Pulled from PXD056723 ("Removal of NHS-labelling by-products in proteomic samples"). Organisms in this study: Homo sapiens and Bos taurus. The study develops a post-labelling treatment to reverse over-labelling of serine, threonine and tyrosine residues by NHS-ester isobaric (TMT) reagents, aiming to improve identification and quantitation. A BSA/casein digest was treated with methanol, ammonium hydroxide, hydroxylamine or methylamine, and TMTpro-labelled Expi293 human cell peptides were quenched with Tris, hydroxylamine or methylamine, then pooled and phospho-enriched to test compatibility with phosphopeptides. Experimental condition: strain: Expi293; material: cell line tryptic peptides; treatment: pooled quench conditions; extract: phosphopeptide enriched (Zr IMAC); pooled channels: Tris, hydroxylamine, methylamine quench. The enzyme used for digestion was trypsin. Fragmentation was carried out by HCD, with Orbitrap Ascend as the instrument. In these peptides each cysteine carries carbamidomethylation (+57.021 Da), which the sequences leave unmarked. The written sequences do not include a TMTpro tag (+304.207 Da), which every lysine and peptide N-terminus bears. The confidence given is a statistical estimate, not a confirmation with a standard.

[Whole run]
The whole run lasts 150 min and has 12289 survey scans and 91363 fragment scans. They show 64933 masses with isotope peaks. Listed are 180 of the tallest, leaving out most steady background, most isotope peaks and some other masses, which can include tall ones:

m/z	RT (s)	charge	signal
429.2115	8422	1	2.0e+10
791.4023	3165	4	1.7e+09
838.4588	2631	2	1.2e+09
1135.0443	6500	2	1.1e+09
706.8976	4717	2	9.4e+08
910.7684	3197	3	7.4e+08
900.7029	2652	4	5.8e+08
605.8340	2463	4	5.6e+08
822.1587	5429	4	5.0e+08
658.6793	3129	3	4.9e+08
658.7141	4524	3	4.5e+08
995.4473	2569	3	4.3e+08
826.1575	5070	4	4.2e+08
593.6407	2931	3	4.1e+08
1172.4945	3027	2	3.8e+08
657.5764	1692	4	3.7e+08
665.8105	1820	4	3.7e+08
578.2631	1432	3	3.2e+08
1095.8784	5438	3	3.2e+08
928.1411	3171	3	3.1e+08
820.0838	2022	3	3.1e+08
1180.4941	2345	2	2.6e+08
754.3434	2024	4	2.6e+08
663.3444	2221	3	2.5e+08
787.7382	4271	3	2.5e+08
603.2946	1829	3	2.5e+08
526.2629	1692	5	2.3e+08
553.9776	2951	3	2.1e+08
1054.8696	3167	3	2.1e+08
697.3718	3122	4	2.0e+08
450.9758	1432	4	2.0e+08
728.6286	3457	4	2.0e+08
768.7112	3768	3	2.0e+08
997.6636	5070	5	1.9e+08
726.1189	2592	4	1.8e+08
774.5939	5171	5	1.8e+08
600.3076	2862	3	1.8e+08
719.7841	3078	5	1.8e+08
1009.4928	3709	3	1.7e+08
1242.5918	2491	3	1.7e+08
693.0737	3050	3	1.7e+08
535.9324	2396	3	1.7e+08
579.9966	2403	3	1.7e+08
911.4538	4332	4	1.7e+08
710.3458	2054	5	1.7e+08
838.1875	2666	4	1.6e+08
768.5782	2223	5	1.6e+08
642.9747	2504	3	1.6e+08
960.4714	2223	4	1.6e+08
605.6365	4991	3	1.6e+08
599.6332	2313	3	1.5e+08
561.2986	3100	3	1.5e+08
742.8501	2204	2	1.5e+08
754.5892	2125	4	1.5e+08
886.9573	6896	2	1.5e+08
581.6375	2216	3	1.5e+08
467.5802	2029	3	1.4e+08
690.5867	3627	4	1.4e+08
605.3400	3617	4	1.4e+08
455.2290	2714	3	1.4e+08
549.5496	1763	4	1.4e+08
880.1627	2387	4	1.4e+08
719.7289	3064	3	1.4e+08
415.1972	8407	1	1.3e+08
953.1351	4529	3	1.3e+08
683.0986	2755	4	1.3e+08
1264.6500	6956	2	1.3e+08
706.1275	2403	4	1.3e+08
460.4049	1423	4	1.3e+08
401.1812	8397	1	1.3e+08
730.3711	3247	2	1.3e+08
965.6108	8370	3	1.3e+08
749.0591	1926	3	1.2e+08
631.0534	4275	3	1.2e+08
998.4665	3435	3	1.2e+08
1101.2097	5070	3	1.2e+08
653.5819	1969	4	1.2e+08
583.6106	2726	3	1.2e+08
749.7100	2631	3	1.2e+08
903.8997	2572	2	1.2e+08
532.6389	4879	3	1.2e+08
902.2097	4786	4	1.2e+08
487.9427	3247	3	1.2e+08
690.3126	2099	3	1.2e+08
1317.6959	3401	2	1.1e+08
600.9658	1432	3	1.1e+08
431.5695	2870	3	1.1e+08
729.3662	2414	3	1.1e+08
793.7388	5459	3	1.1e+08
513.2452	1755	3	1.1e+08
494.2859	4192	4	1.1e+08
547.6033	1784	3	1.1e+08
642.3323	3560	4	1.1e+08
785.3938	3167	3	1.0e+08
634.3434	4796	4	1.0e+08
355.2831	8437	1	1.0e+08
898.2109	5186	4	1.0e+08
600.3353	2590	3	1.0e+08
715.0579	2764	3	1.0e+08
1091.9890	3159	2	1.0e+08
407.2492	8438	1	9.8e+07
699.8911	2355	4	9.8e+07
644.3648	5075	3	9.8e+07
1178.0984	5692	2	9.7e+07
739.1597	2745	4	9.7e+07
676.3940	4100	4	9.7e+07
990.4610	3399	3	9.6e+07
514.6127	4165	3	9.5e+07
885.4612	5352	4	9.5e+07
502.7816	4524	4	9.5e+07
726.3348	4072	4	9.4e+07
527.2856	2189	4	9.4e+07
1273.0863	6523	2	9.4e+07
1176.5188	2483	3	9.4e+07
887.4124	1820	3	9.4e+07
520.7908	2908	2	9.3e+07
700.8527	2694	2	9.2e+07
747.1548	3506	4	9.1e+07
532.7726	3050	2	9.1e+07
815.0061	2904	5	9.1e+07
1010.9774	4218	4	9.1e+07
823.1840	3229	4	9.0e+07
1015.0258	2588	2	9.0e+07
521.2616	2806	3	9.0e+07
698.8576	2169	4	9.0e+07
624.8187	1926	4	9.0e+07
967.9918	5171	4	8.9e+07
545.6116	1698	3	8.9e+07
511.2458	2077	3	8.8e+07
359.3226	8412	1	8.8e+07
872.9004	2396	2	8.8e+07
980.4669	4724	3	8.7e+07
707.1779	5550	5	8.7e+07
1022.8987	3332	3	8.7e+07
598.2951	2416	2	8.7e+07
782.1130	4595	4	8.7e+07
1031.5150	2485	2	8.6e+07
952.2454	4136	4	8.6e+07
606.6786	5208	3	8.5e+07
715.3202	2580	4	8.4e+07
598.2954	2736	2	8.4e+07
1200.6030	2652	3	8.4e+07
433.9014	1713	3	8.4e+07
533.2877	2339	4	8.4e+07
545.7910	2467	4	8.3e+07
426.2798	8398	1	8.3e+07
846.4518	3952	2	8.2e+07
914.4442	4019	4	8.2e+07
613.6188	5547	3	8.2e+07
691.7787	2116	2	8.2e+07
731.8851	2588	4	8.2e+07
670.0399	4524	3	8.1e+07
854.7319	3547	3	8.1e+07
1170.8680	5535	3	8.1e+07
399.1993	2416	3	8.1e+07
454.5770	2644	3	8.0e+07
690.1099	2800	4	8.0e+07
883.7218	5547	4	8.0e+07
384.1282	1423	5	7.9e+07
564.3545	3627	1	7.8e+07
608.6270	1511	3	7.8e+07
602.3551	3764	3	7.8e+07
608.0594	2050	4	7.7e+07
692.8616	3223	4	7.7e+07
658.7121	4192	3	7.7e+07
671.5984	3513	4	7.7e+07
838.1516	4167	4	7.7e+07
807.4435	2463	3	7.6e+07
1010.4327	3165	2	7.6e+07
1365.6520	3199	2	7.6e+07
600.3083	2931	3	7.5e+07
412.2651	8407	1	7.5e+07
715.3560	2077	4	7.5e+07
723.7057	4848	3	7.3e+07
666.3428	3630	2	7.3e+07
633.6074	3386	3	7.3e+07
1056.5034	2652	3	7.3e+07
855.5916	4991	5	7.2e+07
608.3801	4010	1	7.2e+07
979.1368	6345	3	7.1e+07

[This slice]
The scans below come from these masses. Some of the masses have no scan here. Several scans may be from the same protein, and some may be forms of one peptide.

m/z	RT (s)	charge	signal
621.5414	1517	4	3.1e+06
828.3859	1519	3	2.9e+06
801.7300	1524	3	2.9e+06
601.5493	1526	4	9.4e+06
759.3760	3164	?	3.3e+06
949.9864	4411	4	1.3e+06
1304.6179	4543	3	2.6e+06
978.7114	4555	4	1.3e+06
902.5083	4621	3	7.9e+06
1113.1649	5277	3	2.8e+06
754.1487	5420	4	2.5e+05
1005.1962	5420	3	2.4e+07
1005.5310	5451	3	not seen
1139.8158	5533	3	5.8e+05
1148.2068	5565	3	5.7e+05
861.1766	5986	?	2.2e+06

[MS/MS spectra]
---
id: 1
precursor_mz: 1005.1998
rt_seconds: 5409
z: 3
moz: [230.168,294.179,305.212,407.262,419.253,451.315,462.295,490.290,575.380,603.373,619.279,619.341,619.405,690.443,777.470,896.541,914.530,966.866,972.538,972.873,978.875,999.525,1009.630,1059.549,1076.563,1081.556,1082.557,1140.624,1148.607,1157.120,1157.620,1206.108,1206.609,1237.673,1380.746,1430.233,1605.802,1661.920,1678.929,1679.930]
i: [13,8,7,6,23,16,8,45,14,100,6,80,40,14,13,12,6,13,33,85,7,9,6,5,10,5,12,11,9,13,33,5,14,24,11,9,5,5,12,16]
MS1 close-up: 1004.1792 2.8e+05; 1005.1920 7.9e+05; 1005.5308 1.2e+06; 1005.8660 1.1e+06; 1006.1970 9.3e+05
What it could be:
1) NALPPVLTTVNGQS[Phospho]PPEHSAPAK, probability 85%
2) NALPPVLT[Phospho]TVNGQSPPEHSAPAK, probability 5%
3) NALPPVLTT[Phospho]VNGQSPPEHSAPAK, probability 5%
The site of the modification is ambiguous.
Protein: La-related protein 1 (LARP1, Q6PKG0)
Labelled peaks, assuming the first:
* 603.373 = b3
* 972.873 = parent-98^3+i
* 619.341 = y9^2
* 490.290 = b2
* 619.405 = y3
* 1157.620 = y20-98^2+i
* 972.538 = parent-98^3
* 1237.673 = y9
* 419.253 = b1
* 451.315 = y1
* 1679.930 = b14-98+i
* 690.443 = y4
* 575.380 = a3
* 777.470 = y5
* 1157.120 = y20-98^2
* 896.541 = b6
* 1678.929 = b14-98
* 1140.624 = y8
* 999.525 = parent-17^3
* 294.179 = PPV internal
* 462.295 = a2
* 305.212 = cleaved tag
* 914.530 = y6
* 407.262 = LPPV internal
* 1009.630 = b7
* 619.279 = PPEHSA internal
* 1206.108 = y20^2
* 1605.802 = y13-98

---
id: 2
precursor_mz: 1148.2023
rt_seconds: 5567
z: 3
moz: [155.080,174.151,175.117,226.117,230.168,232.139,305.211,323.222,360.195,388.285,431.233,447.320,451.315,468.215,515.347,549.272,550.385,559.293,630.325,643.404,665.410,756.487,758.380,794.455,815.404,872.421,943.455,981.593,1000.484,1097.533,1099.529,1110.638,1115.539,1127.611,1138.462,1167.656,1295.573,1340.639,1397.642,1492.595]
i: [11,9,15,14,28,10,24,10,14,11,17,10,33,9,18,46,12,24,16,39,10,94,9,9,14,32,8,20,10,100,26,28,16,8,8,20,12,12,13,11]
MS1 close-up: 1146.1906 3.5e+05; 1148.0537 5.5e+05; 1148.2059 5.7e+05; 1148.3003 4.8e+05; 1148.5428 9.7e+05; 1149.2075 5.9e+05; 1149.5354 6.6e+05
What it could be:
1) PLQLPGAEGPAIS[Phospho]DGEEGGGEPGAGGGAAGAAGAGR, probability 99%
Protein: La-related protein 1 (LARP1, Q6PKG0)
Labelled peaks:
* 1097.533 = y15
* 756.487 = b4
* 549.272 = y15^2
* 643.404 = b3
* 872.421 = y12
* 1110.638 = b8
* 305.211 = cleaved tag
* 559.293 = y7
* 981.593 = b7
* 1167.656 = b9
* 515.347 = b2
* 431.233 = y5
* 630.325 = y8
* 1115.539 = parent-98^3
* 175.117 = y1
* 360.195 = y4
* 226.117 = PGA internal
* 815.404 = y11
* 1397.642 = y19
* 155.080 = PG internal
* 232.139 = y2
* 1000.484 = y14
* 758.380 = y10
* 1138.462 = y27^2
* 943.455 = y13

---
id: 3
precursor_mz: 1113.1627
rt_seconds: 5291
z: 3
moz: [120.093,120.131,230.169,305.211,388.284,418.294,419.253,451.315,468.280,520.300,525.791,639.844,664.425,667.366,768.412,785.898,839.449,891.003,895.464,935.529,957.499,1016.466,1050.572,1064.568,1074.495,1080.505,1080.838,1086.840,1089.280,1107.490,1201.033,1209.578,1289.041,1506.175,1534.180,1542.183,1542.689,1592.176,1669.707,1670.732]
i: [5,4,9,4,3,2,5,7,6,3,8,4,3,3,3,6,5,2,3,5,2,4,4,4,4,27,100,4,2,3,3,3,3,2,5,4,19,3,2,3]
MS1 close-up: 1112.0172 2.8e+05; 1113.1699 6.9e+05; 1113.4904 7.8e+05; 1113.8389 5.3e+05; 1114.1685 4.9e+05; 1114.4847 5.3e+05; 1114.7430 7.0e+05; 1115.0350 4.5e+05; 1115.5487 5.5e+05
What it could be:
1) NTFTAWS[Phospho]DEESDYEIDDRDVNK, probability 70%
2) NTFTAWSDEES[Phospho]DYEIDDRDVNK, probability 30%
The site of the modification is ambiguous.
Protein: La-related protein 1 (LARP1, Q6PKG0)
Labelled peaks, assuming the first:
* 1080.838 = parent-98^3+i
* 1080.505 = parent-98^3
* 525.791 = y6^2
* 451.315 = y1
* 468.280 = y5^2
* 785.898 = y10^2
* 419.253 = b1
* 839.449 = b5
* 1050.572 = y6
* 305.211 = cleaved tag
* 639.844 = y8^2
* 667.366 = b3
* 768.412 = b4
* 520.300 = b2
* 1107.490 = parent-17^3
* 1209.578 = b8-98
* 664.425 = y3
* 1201.033 = y17-98^2
* 1669.707 = b12-98

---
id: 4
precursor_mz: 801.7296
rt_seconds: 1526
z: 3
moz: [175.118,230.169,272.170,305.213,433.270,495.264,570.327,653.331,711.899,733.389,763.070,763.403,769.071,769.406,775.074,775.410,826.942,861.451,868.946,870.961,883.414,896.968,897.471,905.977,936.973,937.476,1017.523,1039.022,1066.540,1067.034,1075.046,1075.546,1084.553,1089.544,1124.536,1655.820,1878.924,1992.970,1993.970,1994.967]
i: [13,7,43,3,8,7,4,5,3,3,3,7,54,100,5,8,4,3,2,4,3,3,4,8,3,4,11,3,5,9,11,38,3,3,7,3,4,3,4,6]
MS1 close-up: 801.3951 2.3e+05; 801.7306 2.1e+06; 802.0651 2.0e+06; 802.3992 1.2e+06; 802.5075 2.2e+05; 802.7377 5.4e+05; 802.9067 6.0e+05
What it could be:
1) QHYQKETESAPGS[Phospho]PR, probability 98%
Protein: La-related protein 1 (LARP1, Q6PKG0)
Labelled peaks:
* 769.406 = parent-98^3+i
* 769.071 = parent-98^3
* 272.170 = y2
* 175.118 = y1
* 1017.523 = b13-98^2
* 433.270 = b1
* 905.977 = b10^2
* 495.264 = y5-98
* 653.331 = y7-98
* 570.327 = b2
* 897.471 = b10-17^2
* 826.942 = b8^2
* 937.476 = y14-98^2+i
* 861.451 = b4
* 711.899 = b6^2
* 936.973 = y14-98^2
* 883.414 = y9-98
* 305.213 = cleaved tag
* 733.389 = b3
* 896.968 = b10-18^2

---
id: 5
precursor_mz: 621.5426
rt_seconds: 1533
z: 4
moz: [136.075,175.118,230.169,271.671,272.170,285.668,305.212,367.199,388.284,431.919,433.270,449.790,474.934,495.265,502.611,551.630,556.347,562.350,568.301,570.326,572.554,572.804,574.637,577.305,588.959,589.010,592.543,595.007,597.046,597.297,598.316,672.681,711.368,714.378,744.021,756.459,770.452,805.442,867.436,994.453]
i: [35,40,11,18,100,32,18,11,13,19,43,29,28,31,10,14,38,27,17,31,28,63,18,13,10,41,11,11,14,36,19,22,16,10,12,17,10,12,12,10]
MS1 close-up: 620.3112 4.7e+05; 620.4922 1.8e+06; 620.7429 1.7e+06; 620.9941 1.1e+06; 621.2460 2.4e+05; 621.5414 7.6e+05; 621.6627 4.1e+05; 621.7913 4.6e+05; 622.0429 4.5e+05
Relative to scan 4, this peptide measures about 79.97 Da heavier. Shared peaks include scan 4's b1, b2, y1 and y2.
What it could be:
1) QHYQKETES[Phospho]APGS[Phospho]PR, probability 70%
2) QHYQKET[Phospho]ESAPGS[Phospho]PR, probability 20%
3) QHY[Phospho]QKETESAPGS[Phospho]PR, probability 5%
The site of the modification is ambiguous.
Protein: La-related protein 1 (LARP1, Q6PKG0)
Labelled peaks, assuming the first:
* 272.170 = y2
* 433.270 = b1
* 175.118 = y1
* 597.297 = parent-98^4+i
* 136.075 = Y immonium
* 285.668 = b2^2
* 495.265 = y5-98
* 570.326 = b2
* 474.934 = b6^3
* 562.350 = KE internal
* 431.919 = b5^3
* 305.212 = cleaved tag
* 597.046 = parent-98^4
* 551.630 = b8^3
* 367.199 = b3^2

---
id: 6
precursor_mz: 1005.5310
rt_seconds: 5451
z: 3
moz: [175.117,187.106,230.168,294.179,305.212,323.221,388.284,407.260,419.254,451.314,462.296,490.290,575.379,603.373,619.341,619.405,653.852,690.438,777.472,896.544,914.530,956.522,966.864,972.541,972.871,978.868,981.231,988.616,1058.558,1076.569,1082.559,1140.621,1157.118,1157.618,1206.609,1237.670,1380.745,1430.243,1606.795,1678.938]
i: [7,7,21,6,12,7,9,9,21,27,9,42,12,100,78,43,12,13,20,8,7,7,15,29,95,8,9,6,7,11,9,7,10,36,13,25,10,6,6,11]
What it could be:
1) NALPPVLTTVNGQS[Phospho]PPEHSAPAK with an M+1 precursor, probability 80%
2) NALPPVLT[Phospho]TVNGQSPPEHSAPAK with an M+1 precursor, probability 10%
3) NALPPVLTT[Phospho]VNGQSPPEHSAPAK with an M+1 precursor, probability 5%
The site of the modification is ambiguous.
Protein: La-related protein 1 (LARP1, Q6PKG0)
Labelled peaks, assuming the first:
* 603.373 = b3
* 972.871 = parent-98^3+i
* 619.341 = y9^2
* 619.405 = y3
* 490.290 = b2
* 1157.618 = y20-98^2+i
* 972.541 = parent-98^3
* 451.314 = y1
* 1237.670 = y9
* 419.254 = b1
* 777.472 = y5
* 690.438 = y4
* 575.379 = a3
* 653.852 = y10-98^2
* 305.212 = cleaved tag
* 1678.938 = b14-98
* 1157.118 = y20-98^2
* 407.260 = LPPV internal
* 462.296 = a2
* 896.544 = b6
* 1140.621 = y8
* 914.530 = y6
* 294.179 = PPV internal

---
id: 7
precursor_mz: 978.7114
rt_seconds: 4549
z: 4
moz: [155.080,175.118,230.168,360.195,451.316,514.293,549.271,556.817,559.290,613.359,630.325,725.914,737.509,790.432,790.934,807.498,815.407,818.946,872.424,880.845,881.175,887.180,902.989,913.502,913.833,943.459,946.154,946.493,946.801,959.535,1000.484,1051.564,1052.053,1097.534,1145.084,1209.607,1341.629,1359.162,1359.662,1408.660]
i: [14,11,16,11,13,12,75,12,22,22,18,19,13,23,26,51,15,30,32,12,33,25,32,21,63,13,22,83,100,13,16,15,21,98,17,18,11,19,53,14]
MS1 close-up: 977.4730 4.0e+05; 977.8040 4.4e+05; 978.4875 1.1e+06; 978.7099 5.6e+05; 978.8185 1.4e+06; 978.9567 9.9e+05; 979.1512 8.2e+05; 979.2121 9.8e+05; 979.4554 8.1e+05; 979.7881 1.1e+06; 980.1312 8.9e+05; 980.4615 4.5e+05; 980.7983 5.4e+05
Compared with scan 2, this peptide measures about 469.23 Da heavier. Shared peaks include scan 2's y7, y8, y11, y12, y13, y14, y15 and y15^2.
What it could be:
1) ESPRPLQLPGAEGPAIS[Phospho]DGEEGGGEPGAGGGAAGAAGAGR, probability 90%
Protein: La-related protein 1 (LARP1, Q6PKG0)
Labelled peaks:
* 1097.534 = y15
* 549.271 = y15^2
* 1359.662 = b25-98^2+i
* 872.424 = y12
* 902.989 = b15^2
* 818.946 = b13^2
* 790.934 = b12^2+i
* 790.432 = b12^2
* 559.290 = y7
* 613.359 = b8^2
* 725.914 = b11^2
* 1359.162 = b25-98^2
* 630.325 = y8
* 1000.484 = y14
* 815.407 = y11
* 1051.564 = b18-98^2
* 155.080 = PG internal
* 959.535 = b16^2
* 943.459 = y13
* 556.817 = b7^2
* 175.118 = y1
* 360.195 = y4

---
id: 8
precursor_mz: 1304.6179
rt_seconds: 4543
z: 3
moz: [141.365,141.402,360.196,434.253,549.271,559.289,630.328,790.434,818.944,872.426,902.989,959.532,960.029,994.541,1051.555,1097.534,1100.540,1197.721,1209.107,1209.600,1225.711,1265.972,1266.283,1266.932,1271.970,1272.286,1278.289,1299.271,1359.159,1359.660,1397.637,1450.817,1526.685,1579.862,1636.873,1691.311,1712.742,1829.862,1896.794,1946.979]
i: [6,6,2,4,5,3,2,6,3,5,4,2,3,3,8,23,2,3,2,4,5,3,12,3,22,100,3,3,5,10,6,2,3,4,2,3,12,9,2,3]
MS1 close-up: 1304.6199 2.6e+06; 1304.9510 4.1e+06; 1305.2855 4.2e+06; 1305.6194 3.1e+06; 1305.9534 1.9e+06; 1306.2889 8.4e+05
Same neutral mass as scan 7, at another charge and at about the same time. The peaks in common include scan 7's b15^2, b16^2, y4, y7, y8, y12, y15 and y15^2.
What it could be:
1) ESPRPLQLPGAEGPAIS[Phospho]DGEEGGGEPGAGGGAAGAAGAGR, probability 90%
Protein: La-related protein 1 (LARP1, Q6PKG0)
Labelled peaks:
* 1097.534 = y15
* 1712.742 = y22
* 1359.660 = b25-98^2+i
* 1051.555 = b18-98^2
* 790.434 = b12^2
* 1397.637 = y19
* 872.426 = y12
* 1225.711 = b8
* 1359.159 = b25-98^2
* 549.271 = y15^2
* 1209.600 = b21-98^2+i
* 902.989 = b15^2
* 1579.862 = b12
* 434.253 = b1
* 559.289 = y7
* 960.029 = b16^2+i
* 1197.721 = a8
* 1526.685 = y20
* 818.944 = b13^2
* 1636.873 = b13
* 959.532 = b16^2
* 1896.794 = y24-98
* 360.196 = y4
* 1450.817 = b11
* 1209.107 = b21-98^2
* 1100.540 = b18^2
* 630.328 = y8

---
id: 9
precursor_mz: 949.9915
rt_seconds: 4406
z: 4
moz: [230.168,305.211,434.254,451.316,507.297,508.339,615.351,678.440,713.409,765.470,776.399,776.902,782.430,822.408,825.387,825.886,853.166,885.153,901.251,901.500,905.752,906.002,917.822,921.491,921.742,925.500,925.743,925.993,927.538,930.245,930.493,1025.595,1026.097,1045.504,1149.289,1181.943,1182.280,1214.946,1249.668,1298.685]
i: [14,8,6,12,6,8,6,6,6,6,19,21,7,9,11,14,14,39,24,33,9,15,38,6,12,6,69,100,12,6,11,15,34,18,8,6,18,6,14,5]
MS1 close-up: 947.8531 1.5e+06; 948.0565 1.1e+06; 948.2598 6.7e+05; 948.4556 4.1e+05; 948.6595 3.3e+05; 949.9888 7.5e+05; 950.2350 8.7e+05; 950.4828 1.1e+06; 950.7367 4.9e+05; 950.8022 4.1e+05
What it could be:
1) ETESAPGS[Phospho]PRAVT[Phospho]PVPTKTEEVSNLK, probability 85%
Protein: La-related protein 1 (LARP1, Q6PKG0)
Labelled peaks:
* 1026.097 = y13^2+i
* 1045.504 = b8-98
* 1025.595 = y13^2
* 825.886 = b13-98^2+i
* 927.538 = y11^2
* 451.316 = y1
* 825.387 = b13-98^2
* 822.408 = b5
* 305.211 = cleaved tag
* 925.500 = parent-98^4
* 765.470 = y4
* 678.440 = y3
* 434.254 = b1

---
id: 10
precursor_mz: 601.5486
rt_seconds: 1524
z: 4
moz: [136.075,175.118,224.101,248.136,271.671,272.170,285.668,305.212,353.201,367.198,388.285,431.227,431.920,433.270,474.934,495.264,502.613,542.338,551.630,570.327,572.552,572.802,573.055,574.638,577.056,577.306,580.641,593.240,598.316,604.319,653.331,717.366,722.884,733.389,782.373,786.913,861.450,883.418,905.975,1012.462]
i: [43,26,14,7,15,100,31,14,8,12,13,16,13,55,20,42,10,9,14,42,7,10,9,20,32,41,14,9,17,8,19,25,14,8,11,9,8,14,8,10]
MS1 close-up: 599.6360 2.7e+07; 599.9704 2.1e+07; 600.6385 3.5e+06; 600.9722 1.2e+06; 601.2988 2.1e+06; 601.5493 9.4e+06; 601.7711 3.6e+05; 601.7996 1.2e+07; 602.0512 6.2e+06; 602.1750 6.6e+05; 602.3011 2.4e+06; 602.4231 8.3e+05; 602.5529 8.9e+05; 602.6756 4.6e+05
Same neutral mass as scan 4, in a different charge state and at about the same time. Recurring here: that scan's b1, b2, b3, b4, b10^2, y1 and y2.
What it could be:
1) QHYQKETESAPGS[Phospho]PR, probability 99%
Protein: La-related protein 1 (LARP1, Q6PKG0)
Labelled peaks:
* 272.170 = y2
* 433.270 = b1
* 136.075 = Y immonium
* 495.264 = y5-98
* 570.327 = b2
* 577.306 = parent-98^4+i
* 577.056 = parent-98^4
* 285.668 = b2^2
* 175.118 = y1
* 474.934 = b6^3
* 653.331 = y7-98
* 431.227 = b4^2
* 551.630 = b8^3
* 305.212 = cleaved tag
* 722.884 = y11-98^2
* 580.641 = b9^3
* 883.418 = y9-98
* 431.920 = b5^3
* 367.198 = b3^2
* 782.373 = y8-98
* 1012.462 = y10-98
* 542.338 = a2
* 786.913 = y12-98^2
* 593.240 = y5
* 861.450 = b4
* 604.319 = b10^3
* 733.389 = b3
* 905.975 = b10^2
* 248.136 = y5-98^2

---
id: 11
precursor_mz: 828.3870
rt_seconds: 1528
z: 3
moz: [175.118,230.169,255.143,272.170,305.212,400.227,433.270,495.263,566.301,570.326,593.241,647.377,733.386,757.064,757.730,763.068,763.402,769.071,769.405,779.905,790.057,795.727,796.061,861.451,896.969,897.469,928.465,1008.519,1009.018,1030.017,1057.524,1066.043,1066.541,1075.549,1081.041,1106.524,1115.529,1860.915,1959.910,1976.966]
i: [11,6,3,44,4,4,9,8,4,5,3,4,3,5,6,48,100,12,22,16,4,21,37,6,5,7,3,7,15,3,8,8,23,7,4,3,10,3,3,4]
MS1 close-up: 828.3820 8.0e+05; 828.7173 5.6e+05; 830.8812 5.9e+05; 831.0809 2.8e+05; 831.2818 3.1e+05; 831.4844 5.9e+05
Compared with scan 4, this peptide measures about 79.97 Da heavier. The peaks in common include that scan's b1, b2, b3, b4, y1 and y2.
What it could be:
1) QHYQKETES[Phospho]APGS[Phospho]PR, probability 70%
2) QHYQKET[Phospho]ESAPGS[Phospho]PR, probability 30%
The site of the modification is ambiguous.
Protein: La-related protein 1 (LARP1, Q6PKG0)
Labelled peaks, assuming the first:
* 272.170 = y2
* 796.061 = parent-98^3+i
* 795.727 = parent-98^3
* 175.118 = y1
* 433.270 = b1
* 495.263 = y5-98
* 897.469 = b10-98^2+i
* 861.451 = b4
* 896.969 = b10-98^2
* 570.326 = b2
* 647.377 = b5^2
* 566.301 = y6-98
* 305.212 = cleaved tag
* 593.241 = y5
* 733.386 = b3
* 255.143 = y2-17

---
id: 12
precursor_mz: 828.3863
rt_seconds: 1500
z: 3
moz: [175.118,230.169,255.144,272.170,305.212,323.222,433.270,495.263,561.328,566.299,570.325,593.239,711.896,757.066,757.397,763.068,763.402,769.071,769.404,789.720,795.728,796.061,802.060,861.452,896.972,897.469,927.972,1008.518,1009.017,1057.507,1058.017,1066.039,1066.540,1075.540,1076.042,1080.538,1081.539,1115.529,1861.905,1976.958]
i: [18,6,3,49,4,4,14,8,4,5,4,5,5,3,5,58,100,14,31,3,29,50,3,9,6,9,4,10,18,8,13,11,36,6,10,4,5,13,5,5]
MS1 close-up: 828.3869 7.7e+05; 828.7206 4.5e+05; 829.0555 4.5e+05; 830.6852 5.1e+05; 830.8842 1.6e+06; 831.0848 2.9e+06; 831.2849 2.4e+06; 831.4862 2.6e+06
Against scan 4, this peptide measures about 79.97 Da heavier. Shared peaks include that scan's b1, b2, b4, b6^2, y1 and y2.
What it could be:
1) QHYQKETES[Phospho]APGS[Phospho]PR, probability 80%
2) QHYQKET[Phospho]ESAPGS[Phospho]PR, probability 15%
The site of the modification is ambiguous.
Protein: La-related protein 1 (LARP1, Q6PKG0)
Labelled peaks, assuming the first:
* 796.061 = parent-98^3+i
* 272.170 = y2
* 795.728 = parent-98^3
* 175.118 = y1
* 433.270 = b1
* 1058.017 = b13-98^2+i
* 897.469 = b10-98^2+i
* 861.452 = b4
* 495.263 = y5-98
* 1057.507 = b13-98^2
* 896.972 = b10-98^2
* 593.239 = y5
* 566.299 = y6-98
* 711.896 = b6^2
* 570.325 = b2
* 305.212 = cleaved tag
* 255.144 = y2-17

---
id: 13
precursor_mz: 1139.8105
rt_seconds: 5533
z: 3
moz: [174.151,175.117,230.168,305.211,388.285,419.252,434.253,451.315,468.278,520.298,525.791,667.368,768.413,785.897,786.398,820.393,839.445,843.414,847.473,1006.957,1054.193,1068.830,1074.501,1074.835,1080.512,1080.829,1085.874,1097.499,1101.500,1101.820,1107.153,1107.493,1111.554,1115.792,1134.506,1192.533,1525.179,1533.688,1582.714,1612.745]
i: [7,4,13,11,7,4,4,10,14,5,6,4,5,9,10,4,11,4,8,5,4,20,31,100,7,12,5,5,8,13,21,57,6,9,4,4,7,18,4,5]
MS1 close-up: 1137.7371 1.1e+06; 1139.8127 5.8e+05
What it could be:
1) NTFTAWS[Phospho]DEES[Phospho]DYEIDDRDVNK, probability 98%
Protein: La-related protein 1 (LARP1, Q6PKG0)
Labelled peaks:
* 1107.493 = parent-98^3+i
* 1107.153 = parent-98^3
* 468.278 = y5^2
* 839.445 = b5
* 305.211 = cleaved tag
* 451.315 = y1
* 786.398 = y10^2+i
* 785.897 = y10^2
* 525.791 = y6^2
* 1006.957 = y14-98^2
* 768.413 = b4
* 520.298 = b2
* 419.252 = b1
* 1192.533 = b7
* 667.368 = b3
* 843.414 = y11^2

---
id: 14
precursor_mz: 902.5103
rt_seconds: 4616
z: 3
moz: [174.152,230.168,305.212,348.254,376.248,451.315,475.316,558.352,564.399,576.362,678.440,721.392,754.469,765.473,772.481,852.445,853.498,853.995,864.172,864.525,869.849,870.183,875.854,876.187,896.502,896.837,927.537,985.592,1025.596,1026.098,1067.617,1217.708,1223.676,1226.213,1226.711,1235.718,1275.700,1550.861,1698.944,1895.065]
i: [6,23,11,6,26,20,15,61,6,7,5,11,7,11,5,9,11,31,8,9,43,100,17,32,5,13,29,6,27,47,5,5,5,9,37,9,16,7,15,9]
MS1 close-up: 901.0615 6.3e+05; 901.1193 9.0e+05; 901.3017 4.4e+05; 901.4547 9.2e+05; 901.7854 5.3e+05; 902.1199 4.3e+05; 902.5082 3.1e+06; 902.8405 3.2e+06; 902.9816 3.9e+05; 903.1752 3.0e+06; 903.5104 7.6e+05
Compared with scan 9, the neutral mass is about 1091.43 Da lighter. Shared peaks include scan 9's y1, y3, y4, y11^2 and y13^2.
What it could be:
1) AVT[Phospho]PVPTKTEEVSNLK, probability 99%
Protein: La-related protein 1 (LARP1, Q6PKG0)
Labelled peaks:
* 870.183 = parent-98^3+i
* 558.352 = b3-98
* 1026.098 = y13^2+i
* 869.849 = parent-98^3
* 927.537 = y11^2
* 1025.596 = y13^2
* 376.248 = b1
* 451.315 = y1
* 475.316 = b2
* 896.837 = parent-17^3
* 765.473 = y4
* 305.212 = cleaved tag
* 852.445 = b5
* 754.469 = b5-98
* 564.399 = y2
* 348.254 = a1
* 678.440 = y3
* 896.502 = parent-18^3
* 1223.676 = y8

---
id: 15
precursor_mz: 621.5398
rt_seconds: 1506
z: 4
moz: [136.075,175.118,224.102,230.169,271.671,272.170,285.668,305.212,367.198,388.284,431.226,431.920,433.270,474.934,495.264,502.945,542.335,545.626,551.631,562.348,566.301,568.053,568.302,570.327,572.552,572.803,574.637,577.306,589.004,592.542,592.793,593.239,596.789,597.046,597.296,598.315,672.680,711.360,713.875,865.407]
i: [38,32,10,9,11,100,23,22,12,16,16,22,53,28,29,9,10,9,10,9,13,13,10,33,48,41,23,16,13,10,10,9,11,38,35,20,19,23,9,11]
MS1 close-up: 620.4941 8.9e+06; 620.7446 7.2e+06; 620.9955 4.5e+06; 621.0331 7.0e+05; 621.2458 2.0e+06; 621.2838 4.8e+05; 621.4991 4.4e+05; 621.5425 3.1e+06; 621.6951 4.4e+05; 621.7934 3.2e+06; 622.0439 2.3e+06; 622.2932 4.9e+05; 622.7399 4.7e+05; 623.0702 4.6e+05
Against scan 4, the neutral mass is about 79.96 Da heavier. Recurring here: scan 4's b1, b2, y1 and y2.
What it could be:
1) QHYQKETES[Phospho]APGS[Phospho]PR, probability 75%
2) QHYQKET[Phospho]ESAPGS[Phospho]PR, probability 20%
The site of the modification is ambiguous.
Protein: La-related protein 1 (LARP1, Q6PKG0)
Labelled peaks, assuming the first:
* 272.170 = y2
* 433.270 = b1
* 136.075 = Y immonium
* 597.046 = parent-98^4
* 597.296 = parent-98^4+i
* 570.327 = b2
* 175.118 = y1
* 495.264 = y5-98
* 474.934 = b6^3
* 285.668 = b2^2
* 305.212 = cleaved tag
* 431.920 = b5^3
* 431.226 = b4^2
* 566.301 = y6-98
* 367.198 = b3^2
* 542.335 = a2
* 551.631 = b8^3
* 562.348 = KE internal
* 593.239 = y5

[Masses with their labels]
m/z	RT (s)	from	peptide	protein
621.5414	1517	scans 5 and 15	QHYQKETES[Phospho]APGS[Phospho]PR (site uncertain)	LARP1
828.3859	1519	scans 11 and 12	QHYQKETES[Phospho]APGS[Phospho]PR (site uncertain)	LARP1
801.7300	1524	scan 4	QHYQKETESAPGS[Phospho]PR	LARP1
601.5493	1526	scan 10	QHYQKETESAPGS[Phospho]PR	LARP1
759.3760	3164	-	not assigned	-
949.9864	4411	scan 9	ETESAPGS[Phospho]PRAVT[Phospho]PVPTKTEEVSNLK	LARP1
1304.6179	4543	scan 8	ESPRPLQLPGAEGPAIS[Phospho]DGEEGGGEPGAGGGAAGAAGAGR	LARP1
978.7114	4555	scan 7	ESPRPLQLPGAEGPAIS[Phospho]DGEEGGGEPGAGGGAAGAAGAGR	LARP1
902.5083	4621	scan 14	AVT[Phospho]PVPTKTEEVSNLK	LARP1
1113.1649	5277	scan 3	NTFTAWS[Phospho]DEESDYEIDDRDVNK (site uncertain)	LARP1
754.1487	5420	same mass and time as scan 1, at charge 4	NALPPVLTTVNGQS[Phospho]PPEHSAPAK (site uncertain)	LARP1
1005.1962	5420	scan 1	NALPPVLTTVNGQS[Phospho]PPEHSAPAK (site uncertain)	LARP1
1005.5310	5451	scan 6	NALPPVLTTVNGQS[Phospho]PPEHSAPAK with an M+1 precursor (site uncertain)	LARP1
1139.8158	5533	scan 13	NTFTAWS[Phospho]DEES[Phospho]DYEIDDRDVNK	LARP1
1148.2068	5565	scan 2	PLQLPGAEGPAIS[Phospho]DGEEGGGEPGAGGGAAGAAGAGR	LARP1
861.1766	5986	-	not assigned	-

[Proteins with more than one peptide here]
- Scans 1, 2, 3, 4, 5, 6, 7, 8, 9, 10, 11, 12, 13, 14 and 15: 7 peptides of La-related protein 1 (LARP1, Q6PKG0). These scans cover residues 74-113, 130-152, 509-539 and 621-642 of its 1096 residues.